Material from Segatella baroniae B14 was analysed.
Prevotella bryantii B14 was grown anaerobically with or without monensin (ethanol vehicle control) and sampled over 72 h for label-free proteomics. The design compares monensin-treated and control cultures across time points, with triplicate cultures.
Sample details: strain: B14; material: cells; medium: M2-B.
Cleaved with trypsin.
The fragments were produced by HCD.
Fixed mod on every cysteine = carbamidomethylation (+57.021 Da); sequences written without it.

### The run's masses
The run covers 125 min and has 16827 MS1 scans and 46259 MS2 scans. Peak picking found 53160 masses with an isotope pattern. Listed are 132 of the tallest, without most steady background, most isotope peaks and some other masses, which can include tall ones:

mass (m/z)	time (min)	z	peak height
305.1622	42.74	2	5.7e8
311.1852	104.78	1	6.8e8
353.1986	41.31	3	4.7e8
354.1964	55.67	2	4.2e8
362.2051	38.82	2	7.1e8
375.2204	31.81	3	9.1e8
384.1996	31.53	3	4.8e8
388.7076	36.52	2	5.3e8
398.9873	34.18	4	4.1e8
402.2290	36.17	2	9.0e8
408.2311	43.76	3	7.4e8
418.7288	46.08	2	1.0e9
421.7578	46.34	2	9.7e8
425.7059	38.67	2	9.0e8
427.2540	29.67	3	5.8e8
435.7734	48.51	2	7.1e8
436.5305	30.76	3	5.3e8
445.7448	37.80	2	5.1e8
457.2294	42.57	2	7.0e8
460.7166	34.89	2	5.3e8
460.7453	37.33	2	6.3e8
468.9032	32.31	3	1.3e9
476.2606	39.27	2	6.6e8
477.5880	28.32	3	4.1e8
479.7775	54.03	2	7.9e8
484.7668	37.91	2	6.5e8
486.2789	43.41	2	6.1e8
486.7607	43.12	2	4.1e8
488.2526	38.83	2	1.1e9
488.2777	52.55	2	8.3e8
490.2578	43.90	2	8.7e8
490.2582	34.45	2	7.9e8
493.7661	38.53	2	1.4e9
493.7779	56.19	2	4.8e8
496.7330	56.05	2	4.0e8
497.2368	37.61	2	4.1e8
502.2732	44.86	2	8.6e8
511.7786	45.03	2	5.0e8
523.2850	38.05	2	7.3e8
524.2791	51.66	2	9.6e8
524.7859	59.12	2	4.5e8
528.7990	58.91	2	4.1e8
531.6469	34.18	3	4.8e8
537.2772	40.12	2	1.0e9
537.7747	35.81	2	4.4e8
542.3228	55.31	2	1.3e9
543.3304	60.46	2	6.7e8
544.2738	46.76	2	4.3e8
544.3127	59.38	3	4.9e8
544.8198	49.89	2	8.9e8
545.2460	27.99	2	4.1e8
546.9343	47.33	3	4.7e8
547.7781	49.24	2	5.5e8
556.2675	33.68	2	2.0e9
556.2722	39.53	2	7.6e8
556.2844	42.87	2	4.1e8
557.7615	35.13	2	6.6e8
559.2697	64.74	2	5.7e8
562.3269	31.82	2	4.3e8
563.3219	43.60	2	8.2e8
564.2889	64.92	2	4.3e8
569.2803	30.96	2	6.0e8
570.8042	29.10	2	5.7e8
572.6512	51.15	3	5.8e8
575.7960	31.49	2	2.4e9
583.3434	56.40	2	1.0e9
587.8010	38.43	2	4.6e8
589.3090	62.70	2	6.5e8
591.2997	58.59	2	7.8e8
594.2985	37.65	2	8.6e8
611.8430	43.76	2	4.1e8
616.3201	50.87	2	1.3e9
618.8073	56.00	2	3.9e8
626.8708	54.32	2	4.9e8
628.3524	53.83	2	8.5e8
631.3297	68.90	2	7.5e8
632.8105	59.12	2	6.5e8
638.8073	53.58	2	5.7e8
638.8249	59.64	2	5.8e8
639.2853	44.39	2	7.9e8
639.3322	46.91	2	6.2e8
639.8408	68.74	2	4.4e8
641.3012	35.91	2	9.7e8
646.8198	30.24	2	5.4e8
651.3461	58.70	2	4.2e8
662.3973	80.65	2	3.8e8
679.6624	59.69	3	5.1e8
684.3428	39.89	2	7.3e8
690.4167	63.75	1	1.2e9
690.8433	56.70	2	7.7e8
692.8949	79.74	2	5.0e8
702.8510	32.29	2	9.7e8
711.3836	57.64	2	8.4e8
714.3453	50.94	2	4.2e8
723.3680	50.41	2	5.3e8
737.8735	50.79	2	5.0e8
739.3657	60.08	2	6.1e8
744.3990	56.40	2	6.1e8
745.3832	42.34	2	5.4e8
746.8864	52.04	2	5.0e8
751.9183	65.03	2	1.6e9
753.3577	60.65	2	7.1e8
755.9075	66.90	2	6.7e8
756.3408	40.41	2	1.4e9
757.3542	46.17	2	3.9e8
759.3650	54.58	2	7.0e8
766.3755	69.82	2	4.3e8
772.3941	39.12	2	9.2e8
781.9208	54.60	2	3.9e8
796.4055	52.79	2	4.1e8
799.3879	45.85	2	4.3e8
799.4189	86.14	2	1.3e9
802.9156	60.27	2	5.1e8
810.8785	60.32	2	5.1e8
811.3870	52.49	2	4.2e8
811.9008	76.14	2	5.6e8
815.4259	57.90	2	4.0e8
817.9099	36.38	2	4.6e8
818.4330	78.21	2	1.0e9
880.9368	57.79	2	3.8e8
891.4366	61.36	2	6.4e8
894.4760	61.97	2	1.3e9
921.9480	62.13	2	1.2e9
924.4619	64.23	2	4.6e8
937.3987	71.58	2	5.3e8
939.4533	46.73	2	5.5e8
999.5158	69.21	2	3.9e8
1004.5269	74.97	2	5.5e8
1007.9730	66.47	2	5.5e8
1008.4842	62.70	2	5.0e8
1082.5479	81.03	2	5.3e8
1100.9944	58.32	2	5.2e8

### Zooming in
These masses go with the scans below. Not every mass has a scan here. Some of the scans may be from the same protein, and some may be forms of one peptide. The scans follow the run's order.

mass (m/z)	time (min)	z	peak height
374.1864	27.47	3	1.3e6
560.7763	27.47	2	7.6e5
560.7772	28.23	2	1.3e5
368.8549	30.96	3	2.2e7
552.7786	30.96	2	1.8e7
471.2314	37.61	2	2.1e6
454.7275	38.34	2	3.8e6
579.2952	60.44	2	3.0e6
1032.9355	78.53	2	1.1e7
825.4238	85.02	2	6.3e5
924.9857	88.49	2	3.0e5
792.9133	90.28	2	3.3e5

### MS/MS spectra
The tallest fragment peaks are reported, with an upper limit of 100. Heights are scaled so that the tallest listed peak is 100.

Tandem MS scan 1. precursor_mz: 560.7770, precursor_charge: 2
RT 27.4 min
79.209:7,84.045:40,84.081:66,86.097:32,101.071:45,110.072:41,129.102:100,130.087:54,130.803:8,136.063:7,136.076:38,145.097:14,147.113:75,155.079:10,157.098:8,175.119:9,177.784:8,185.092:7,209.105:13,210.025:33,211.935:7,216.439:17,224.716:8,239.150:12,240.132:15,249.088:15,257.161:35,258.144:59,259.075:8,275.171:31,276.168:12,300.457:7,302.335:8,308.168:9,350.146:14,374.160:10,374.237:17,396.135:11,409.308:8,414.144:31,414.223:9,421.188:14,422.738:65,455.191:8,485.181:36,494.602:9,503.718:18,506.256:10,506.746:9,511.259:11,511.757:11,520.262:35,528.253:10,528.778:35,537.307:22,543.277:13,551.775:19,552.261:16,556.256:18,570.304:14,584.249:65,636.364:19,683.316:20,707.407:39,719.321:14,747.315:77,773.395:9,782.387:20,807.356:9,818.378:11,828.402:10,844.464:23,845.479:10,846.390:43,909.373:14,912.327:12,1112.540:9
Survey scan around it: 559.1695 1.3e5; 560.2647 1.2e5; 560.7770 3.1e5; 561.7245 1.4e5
Putative peptide: M(ox)EHAVYVQK
Match probability: 99%
Fragment matches: 84.045 (imm. E-H2O) | 84.081 (imm. K-NH3) | 101.071 (imm. Q) | 110.072 (imm. H) | 129.102 (y1-H2O) | 130.087 (y1-NH3) | 136.076 (imm. Y) | 147.113 (y1) | 209.105 (int HA) | 249.088 (a2) | 257.161 (y2-H2O) | 258.144 (y2-NH3) | 259.075 (b2-H2O) | 275.171 (y2) | 350.146 (b3-CH4SO) | 374.160 (b6 2+) | 374.237 (y3) | 396.135 (b3-H2O) | 414.144 (b3) | 414.223 (y7-NH3 2+) | 422.738 (y7 2+) | 485.181 (b4) | 528.778 (p-CH4SO 2+) | 537.307 (y4) | 551.775 (p-H2O 2+) | 552.261 (p-NH3 2+) | 556.256 (a5) | 584.249 (b5) | 636.364 (y5) | 683.316 (b6-CH4SO) | 707.407 (y6) | 719.321 (a6) | 747.315 (b6) | 782.387 (b7-CH4SO) | 844.464 (y7) | 846.390 (b7)

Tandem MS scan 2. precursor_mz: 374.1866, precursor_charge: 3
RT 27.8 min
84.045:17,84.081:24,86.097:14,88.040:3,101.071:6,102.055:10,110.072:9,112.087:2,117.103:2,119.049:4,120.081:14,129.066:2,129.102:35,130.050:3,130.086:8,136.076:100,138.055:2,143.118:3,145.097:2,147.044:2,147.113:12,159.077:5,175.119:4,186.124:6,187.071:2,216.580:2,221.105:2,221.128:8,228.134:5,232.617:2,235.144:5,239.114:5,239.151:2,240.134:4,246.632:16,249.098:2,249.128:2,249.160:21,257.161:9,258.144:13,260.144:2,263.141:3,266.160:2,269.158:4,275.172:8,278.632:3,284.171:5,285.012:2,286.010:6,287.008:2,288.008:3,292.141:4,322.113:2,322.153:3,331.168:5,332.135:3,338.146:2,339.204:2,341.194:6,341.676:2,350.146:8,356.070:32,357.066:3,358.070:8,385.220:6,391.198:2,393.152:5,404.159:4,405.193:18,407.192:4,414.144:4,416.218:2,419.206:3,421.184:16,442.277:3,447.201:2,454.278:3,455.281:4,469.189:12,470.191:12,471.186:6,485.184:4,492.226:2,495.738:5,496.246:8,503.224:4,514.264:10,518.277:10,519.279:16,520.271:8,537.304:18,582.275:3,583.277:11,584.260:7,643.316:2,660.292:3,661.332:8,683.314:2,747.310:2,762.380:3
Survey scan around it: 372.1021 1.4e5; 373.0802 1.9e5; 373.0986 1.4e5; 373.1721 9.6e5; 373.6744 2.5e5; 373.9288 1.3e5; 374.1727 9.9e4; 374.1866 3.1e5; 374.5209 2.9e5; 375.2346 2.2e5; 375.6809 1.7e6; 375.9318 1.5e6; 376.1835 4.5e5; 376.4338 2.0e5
Same neutral mass as scan 1, in a different charge state and at about the same time. Shared peaks include scan 1's b3, b4, b5, b6, y1, y2 and y4.
Putative peptide: M(ox)EHAVYVQK
Match probability: 98%
Fragment matches: 84.045 (imm. E-H2O) | 84.081 (imm. K-NH3) | 101.071 (imm. Q) | 102.055 (imm. E) | 110.072 (imm. H) | 129.102 (y1-H2O) | 130.086 (y1-NH3) | 136.076 (imm. Y) | 147.113 (y1) | 257.161 (y2-H2O) | 258.144 (y2-NH3) | 269.158 (y4 2+) | 275.172 (y2) | 338.146 (int EHA) | 350.146 (b3-CH4SO) | 391.198 (int YVQ) | 414.144 (b3) | 421.184 (b4-CH4SO) | 485.184 (b4) | 520.271 (y4-NH3) | 537.304 (y4) | 584.260 (b5) | 683.314 (b6-CH4SO) | 747.310 (b6)

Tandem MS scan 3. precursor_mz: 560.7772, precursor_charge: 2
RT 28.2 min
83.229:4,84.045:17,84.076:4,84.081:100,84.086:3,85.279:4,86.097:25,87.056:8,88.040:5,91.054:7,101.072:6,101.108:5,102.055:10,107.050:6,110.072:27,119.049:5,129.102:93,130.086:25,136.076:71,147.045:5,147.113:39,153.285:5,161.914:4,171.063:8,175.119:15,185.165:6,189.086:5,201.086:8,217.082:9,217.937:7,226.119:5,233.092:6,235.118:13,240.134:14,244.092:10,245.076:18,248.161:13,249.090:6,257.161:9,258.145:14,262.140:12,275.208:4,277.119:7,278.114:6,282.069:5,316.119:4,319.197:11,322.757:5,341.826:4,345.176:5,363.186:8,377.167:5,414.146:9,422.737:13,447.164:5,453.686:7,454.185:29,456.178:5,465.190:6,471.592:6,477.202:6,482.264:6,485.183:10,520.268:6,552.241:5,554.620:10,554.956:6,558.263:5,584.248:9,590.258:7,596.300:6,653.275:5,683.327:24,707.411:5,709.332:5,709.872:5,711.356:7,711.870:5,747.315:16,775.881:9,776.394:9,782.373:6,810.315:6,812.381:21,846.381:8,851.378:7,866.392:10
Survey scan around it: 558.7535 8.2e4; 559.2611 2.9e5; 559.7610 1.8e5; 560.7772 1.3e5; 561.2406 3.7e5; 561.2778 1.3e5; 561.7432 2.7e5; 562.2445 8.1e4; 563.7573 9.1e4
The same precursor as scan 1. The peaks in common include that scan's b3, b4, b5, b6, b7, y1, y6 and y7 2+.
Putative peptide: M(ox)EHAVYVQK
Match probability: 99%
Fragment matches: 84.045 (imm. E-H2O) | 84.081 (imm. K-NH3) | 101.072 (imm. Q) | 101.108 (imm. K) | 102.055 (imm. E) | 110.072 (imm. H) | 129.102 (y1-H2O) | 130.086 (y1-NH3) | 136.076 (imm. Y) | 147.113 (y1) | 249.090 (a2) | 257.161 (y2-H2O) | 258.145 (y2-NH3) | 414.146 (b3) | 422.737 (y7 2+) | 485.183 (b4) | 520.268 (y4-NH3) | 584.248 (b5) | 707.411 (y6) | 747.315 (b6) | 846.381 (b7)

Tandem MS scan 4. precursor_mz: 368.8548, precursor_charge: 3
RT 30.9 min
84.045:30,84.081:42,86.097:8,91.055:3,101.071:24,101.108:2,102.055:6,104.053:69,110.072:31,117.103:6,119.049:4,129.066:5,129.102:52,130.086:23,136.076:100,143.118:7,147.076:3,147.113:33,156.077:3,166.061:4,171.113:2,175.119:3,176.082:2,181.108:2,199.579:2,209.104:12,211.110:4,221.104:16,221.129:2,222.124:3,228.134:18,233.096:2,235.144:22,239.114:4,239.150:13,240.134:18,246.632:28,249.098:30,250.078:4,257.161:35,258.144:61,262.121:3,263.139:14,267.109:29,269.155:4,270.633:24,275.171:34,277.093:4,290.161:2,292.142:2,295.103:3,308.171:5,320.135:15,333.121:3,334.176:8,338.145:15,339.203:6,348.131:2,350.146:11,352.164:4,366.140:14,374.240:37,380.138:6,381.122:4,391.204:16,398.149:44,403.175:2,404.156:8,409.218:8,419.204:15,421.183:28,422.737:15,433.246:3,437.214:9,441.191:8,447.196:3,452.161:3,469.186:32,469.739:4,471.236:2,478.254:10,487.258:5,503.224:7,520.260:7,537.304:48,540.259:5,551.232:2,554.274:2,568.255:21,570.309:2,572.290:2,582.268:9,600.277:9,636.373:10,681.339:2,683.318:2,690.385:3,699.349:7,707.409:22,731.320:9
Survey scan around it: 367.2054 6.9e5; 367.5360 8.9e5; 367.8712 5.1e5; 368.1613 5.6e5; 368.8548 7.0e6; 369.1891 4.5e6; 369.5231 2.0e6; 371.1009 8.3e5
Against scan 2, this peptide measures about 16.00 Da lighter. Recurring here: that scan's y1, y2, y4 and y4 2+. Shifted by that mass: that scan's b3 to 398.149, b4 to 469.186, b5 to 568.255, b6 to 731.320.
Putative peptide: MEHAVYVQK
Match probability: 99%
Fragment matches: 84.045 (imm. E-H2O) | 84.081 (imm. K-NH3) | 101.071 (imm. Q) | 101.108 (imm. K) | 102.055 (imm. E) | 104.053 (imm. M) | 110.072 (imm. H) | 129.102 (y1-H2O) | 130.086 (y1-NH3) | 136.076 (imm. Y) | 143.118 (int AV-CO) | 147.113 (y1) | 171.113 (int AV) | 181.108 (int HA-CO) | 199.579 (b3 2+) | 209.104 (int HA) | 228.134 (int VQ) | 233.096 (a2) | 235.144 (int VY-CO) | 239.114 (int EH-CO) | 249.098 (int EH-H2O) | 257.161 (y2-H2O) | 258.144 (y2-NH3) | 263.139 (int VY) | 267.109 (int EH) | 269.155 (y4 2+) | 275.171 (y2) | 308.171 (int HAV) | 320.135 (int EHA-H2O) | 334.176 (int AVY) | 338.145 (int EHA) | 374.240 (y3) | 380.138 (b3-H2O) | 398.149 (b3) | 422.737 (y7 2+) | 433.246 (int AVYV) | 437.214 (int EHAV) | 441.191 (a4) | 469.186 (b4) | 471.236 (int HAVY) | 478.254 (y8-H2O 2+) | 487.258 (y8 2+) | 537.304 (y4) | 540.259 (a5) | 568.255 (b5) | 636.373 (y5) | 690.385 (y6-NH3) | 707.409 (y6) | 731.320 (b6)

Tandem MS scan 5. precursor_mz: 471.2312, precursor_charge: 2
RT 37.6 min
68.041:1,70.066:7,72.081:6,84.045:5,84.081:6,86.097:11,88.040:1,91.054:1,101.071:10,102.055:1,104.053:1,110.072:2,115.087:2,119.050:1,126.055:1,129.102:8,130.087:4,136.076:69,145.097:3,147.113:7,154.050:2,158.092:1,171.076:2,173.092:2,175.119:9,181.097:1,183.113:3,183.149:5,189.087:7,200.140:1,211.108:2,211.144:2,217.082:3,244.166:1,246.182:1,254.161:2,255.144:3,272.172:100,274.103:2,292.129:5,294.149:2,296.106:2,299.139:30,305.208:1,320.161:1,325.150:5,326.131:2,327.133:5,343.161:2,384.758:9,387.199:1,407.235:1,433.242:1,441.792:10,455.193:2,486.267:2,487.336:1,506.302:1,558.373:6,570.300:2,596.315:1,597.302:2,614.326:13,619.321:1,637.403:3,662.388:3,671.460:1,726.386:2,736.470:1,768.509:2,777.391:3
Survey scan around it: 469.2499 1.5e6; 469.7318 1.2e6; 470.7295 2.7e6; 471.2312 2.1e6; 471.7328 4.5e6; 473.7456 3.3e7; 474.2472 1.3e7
Putative peptide: unidentified

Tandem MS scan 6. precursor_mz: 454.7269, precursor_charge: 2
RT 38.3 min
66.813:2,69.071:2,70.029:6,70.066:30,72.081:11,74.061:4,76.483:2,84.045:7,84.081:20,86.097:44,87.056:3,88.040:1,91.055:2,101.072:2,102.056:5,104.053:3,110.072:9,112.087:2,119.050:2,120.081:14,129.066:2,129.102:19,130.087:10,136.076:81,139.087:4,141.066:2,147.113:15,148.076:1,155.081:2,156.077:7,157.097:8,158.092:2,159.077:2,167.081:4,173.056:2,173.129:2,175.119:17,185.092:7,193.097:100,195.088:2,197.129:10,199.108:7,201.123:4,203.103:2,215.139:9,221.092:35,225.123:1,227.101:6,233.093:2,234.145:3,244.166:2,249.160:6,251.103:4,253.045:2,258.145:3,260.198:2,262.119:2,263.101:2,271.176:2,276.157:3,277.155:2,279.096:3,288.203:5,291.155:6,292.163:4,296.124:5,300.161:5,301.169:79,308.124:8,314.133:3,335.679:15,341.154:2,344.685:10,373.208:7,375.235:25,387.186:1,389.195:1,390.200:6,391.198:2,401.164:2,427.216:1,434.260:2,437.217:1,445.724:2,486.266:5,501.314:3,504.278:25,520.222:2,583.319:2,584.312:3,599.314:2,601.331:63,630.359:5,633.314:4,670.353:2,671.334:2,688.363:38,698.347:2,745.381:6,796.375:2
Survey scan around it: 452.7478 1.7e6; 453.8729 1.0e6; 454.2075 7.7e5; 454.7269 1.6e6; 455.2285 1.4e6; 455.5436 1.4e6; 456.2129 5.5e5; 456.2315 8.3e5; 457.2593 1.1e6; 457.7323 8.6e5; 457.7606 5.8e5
Putative peptide: GYSPESIR
Match probability: 99%
Fragment matches: 70.066 (imm. P) | 84.045 (imm. E-H2O) | 86.097 (imm. L/I) | 102.056 (imm. E) | 112.087 (imm. R-NH3) | 136.076 (imm. Y) | 157.097 (int SP-CO) | 158.092 (y1-NH3) | 167.081 (int SP-H2O) | 173.129 (int SI-CO) | 175.119 (y1) | 185.092 (int SP) | 193.097 (a2) | 199.108 (int PE-CO) | 201.123 (int SI) | 221.092 (b2) | 227.101 (int PE) | 233.093 (int YS-H2O) | 251.103 (int YS) | 271.176 (y2-NH3) | 288.203 (y2) | 292.163 (y5-H2O 2+) | 296.124 (int SPE-H2O) | 301.169 (y5 2+) | 308.124 (b3) | 314.133 (int SPE) | 335.679 (y6-H2O 2+) | 344.685 (y6 2+) | 375.235 (y3) | 401.164 (int SPES) | 427.216 (int PESI) | 445.724 (p-H2O 2+) | 486.266 (y4-H2O) | 504.278 (y4) | 583.319 (y5-H2O) | 601.331 (y5) | 670.353 (y6-H2O) | 671.334 (y6-NH3) | 688.363 (y6)

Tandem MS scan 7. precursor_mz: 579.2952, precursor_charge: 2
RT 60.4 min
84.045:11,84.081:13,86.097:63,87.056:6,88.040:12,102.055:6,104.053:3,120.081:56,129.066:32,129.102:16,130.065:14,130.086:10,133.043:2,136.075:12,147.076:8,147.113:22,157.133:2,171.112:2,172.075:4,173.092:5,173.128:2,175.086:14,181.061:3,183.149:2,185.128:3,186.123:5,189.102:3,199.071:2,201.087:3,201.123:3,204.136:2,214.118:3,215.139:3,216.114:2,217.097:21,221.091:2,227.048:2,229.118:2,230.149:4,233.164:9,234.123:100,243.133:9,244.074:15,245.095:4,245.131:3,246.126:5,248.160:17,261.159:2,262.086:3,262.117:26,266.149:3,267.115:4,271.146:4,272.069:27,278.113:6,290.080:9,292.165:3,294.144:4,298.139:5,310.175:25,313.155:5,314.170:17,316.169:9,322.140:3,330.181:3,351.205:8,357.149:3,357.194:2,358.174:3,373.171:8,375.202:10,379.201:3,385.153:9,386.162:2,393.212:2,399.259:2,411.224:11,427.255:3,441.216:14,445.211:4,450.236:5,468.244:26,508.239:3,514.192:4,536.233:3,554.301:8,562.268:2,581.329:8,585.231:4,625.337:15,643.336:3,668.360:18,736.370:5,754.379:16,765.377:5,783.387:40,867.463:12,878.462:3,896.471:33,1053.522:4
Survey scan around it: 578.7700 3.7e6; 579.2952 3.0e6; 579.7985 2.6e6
Putative peptide: NFIDSIGYTK
Match probability: 99%
Fragment matches: 84.081 (imm. K-NH3) | 86.097 (imm. L/I) | 87.056 (a1) | 88.040 (imm. D) | 120.081 (imm. F) | 129.102 (y1-H2O) | 130.086 (y1-NH3) | 136.075 (imm. Y) | 147.113 (y1) | 171.112 (int IG) | 173.128 (int SI-CO) | 201.123 (int SI) | 221.091 (int GY) | 229.118 (int ID) | 230.149 (y2-H2O) | 233.164 (int FI-CO) | 234.123 (a2) | 245.095 (b2-NH3) | 248.160 (y2) | 261.159 (int FI) | 262.117 (b2) | 322.140 (int GYT) | 357.194 (b3-H2O) | 358.174 (b3-NH3) | 373.171 (int DSIG) | 375.202 (b3) | 393.212 (y3-H2O) | 411.224 (y3) | 450.236 (y4-H2O) | 468.244 (y4) | 581.329 (y5) | 668.360 (y6) | 765.377 (y7-H2O) | 783.387 (y7) | 878.462 (y8-H2O) | 896.471 (y8)

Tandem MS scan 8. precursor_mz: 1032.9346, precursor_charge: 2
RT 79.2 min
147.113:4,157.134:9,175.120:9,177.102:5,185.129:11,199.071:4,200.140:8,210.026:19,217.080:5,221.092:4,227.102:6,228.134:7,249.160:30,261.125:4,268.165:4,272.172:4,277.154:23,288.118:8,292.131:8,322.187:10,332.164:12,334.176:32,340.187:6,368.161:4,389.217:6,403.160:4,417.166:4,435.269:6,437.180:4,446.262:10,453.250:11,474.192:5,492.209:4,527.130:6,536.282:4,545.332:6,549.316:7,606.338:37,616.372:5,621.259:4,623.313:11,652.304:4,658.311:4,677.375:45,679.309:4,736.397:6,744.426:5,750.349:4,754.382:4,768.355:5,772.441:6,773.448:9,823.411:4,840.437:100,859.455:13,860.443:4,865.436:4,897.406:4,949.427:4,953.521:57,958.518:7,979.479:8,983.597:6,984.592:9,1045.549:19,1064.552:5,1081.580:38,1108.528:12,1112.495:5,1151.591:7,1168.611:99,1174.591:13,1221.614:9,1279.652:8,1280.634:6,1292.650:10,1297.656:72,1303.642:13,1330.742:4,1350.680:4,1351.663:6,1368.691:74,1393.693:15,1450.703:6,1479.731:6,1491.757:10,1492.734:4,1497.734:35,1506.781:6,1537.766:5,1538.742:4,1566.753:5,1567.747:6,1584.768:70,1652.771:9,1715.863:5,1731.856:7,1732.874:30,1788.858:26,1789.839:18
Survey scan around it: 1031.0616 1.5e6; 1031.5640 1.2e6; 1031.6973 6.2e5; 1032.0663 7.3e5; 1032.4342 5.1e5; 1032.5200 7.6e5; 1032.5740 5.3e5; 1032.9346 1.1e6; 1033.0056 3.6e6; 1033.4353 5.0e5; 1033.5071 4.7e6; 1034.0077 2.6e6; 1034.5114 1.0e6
Putative peptide: no confident match
Part of the spectrum fits: LYGFSEAESQIYAGNIFR (2+, m/z 1033.01): 175.120 (y1) | 277.154 (b2) | 322.187 (y2) | 334.176 (b3) | 435.269 (y3) | 549.316 (y4) | 606.338 (y5) | 677.375 (y6) | 768.355 (b7) | 840.437 (y7) | 953.521 (y8) | 1081.580 (y9) | 1112.495 (b10) | 1168.611 (y10) | 1297.656 (y11) | 1368.691 (y12) | 1497.734 (y13) | 1584.768 (y14) | 1788.858 (y16)

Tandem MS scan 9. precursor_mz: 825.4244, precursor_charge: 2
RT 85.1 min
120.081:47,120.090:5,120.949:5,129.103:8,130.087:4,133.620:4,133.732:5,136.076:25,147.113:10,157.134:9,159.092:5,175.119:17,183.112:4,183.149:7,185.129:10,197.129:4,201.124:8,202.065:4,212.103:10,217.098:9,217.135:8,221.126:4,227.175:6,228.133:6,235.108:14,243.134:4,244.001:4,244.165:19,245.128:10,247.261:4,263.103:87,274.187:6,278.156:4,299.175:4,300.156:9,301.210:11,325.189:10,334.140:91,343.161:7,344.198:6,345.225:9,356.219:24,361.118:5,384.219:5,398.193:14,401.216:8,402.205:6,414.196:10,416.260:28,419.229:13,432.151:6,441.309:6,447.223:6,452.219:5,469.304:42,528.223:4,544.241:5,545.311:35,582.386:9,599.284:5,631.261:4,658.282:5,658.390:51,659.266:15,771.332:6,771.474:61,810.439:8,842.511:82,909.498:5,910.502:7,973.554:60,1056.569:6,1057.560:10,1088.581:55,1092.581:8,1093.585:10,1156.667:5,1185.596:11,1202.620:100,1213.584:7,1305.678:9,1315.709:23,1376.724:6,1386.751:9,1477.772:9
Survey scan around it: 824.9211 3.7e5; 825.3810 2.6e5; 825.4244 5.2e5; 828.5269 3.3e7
Putative peptide: FDALNDMALLEAAVR with an M+1 precursor
Match probability: 99%
Fragment matches: 120.081 (imm. F) | 157.134 (int AL-CO) | 175.119 (y1) | 185.129 (int AL) | 227.175 (int LL) | 228.133 (int LN) | 235.108 (a2) | 243.134 (int LE) | 263.103 (b2) | 274.187 (y2) | 300.156 (int DAL) | 334.140 (b3) | 343.161 (int LND) | 345.225 (y3) | 356.219 (int LLE) | 361.118 (int NDM) | 416.260 (y4) | 419.229 (a4) | 447.223 (b4) | 544.241 (b5-NH3) | 545.311 (y5) | 658.282 (b6-H2O) | 658.390 (y6) | 659.266 (b6-NH3) | 771.474 (y7) | 842.511 (y8) | 973.554 (y9) | 1088.581 (y10) | 1185.596 (y11-NH3) | 1202.620 (y11) | 1315.709 (y12) | 1386.751 (y13)

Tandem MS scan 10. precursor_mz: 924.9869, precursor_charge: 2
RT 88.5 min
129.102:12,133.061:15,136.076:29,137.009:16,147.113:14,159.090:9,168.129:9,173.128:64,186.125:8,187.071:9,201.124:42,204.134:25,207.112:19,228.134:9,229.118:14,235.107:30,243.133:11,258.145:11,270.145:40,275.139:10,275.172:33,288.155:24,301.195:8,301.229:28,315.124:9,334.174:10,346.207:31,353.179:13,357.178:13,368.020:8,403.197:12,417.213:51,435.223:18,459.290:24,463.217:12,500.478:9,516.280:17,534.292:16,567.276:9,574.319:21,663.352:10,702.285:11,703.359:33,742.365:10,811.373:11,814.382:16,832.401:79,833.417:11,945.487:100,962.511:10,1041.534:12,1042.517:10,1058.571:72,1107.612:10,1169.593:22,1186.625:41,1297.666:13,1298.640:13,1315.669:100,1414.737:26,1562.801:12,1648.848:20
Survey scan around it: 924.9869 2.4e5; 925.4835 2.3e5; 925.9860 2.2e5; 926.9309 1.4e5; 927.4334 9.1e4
Putative peptide: SISFVEQLIEEDLAAGK
Match probability: 99%
Fragment matches: 129.102 (y1-H2O) | 147.113 (y1) | 173.128 (a2) | 186.125 (y2-H2O) | 201.124 (b2) | 204.134 (y2) | 207.112 (int SF-CO) | 229.118 (int VE) | 235.107 (int SF) | 243.133 (int IE) | 258.145 (y3-NH3) | 270.145 (b3-H2O) | 275.172 (y3) | 288.155 (b3) | 334.174 (int SFV) | 346.207 (y4) | 357.178 (int VEQ) | 417.213 (b4-H2O) | 435.223 (b4) | 459.290 (y5) | 463.217 (int SFVE) | 516.280 (b5-H2O) | 534.292 (b5) | 574.319 (y6) | 703.359 (y7) | 814.382 (y8-H2O) | 832.401 (y8) | 945.487 (y9) | 1041.534 (y10-NH3) | 1058.571 (y10) | 1169.593 (y11-NH3) | 1186.625 (y11) | 1297.666 (y12-H2O) | 1298.640 (y12-NH3) | 1315.669 (y12) | 1414.737 (y13) | 1648.848 (y15)

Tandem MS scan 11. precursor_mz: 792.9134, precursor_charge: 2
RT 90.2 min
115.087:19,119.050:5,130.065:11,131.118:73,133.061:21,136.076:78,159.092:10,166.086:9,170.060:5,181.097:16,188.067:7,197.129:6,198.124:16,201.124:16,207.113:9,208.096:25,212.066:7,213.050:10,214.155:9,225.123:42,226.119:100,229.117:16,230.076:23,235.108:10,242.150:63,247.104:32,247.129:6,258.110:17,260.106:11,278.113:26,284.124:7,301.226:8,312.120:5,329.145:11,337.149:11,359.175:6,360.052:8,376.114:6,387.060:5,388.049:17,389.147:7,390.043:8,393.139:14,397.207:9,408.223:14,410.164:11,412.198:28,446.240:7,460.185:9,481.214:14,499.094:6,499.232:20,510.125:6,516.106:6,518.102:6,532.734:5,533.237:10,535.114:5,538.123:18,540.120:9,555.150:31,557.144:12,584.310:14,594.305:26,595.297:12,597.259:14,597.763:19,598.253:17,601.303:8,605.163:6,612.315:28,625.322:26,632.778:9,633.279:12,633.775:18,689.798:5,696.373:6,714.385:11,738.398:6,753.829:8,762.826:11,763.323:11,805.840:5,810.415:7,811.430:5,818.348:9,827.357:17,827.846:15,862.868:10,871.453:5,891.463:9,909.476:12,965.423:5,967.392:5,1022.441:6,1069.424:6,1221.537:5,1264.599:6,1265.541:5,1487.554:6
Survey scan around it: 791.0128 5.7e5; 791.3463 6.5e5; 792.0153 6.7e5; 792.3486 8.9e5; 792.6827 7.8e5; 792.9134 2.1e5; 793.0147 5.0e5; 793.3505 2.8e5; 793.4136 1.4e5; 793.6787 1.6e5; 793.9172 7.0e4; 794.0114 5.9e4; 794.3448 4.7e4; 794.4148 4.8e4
Putative peptide: EIIMNLPEGILDLD
Match probability: 45%
Fragment matches: 225.123 (b2-H2O) | 229.117 (y2-H2O) | 247.129 (y2) | 601.303 (b5) | 696.373 (b6-H2O) | 714.385 (b6) | 811.430 (b7) | 871.453 (y8)

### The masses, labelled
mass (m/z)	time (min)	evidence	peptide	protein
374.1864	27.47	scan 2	M(ox)EHAVYVQK	rpsU
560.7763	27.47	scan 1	M(ox)EHAVYVQK	rpsU
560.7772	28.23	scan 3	M(ox)EHAVYVQK	rpsU
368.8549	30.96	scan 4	MEHAVYVQK	rpsU
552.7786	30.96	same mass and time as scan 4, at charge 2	MEHAVYVQK	rpsU
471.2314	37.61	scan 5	no label	-
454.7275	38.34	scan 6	GYSPESIR	glnS
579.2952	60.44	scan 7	NFIDSIGYTK	glnS
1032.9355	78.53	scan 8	no label	-
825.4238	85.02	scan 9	FDALNDMALLEAAVR with an M+1 precursor	glnS
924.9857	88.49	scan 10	SISFVEQLIEEDLAAGK	glnS
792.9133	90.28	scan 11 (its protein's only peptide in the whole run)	EIIMNLPEGILDLD (only a guess)	rimM, if the peptide is right (rests on one peptide)

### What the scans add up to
- Scans 6, 7, 9 and 10: 4 peptides of Glutamine--tRNA ligase (glnS, D8DV77, Segatella baroniae). These scans cover residues 21-37 and 323-355 of its 579 residues.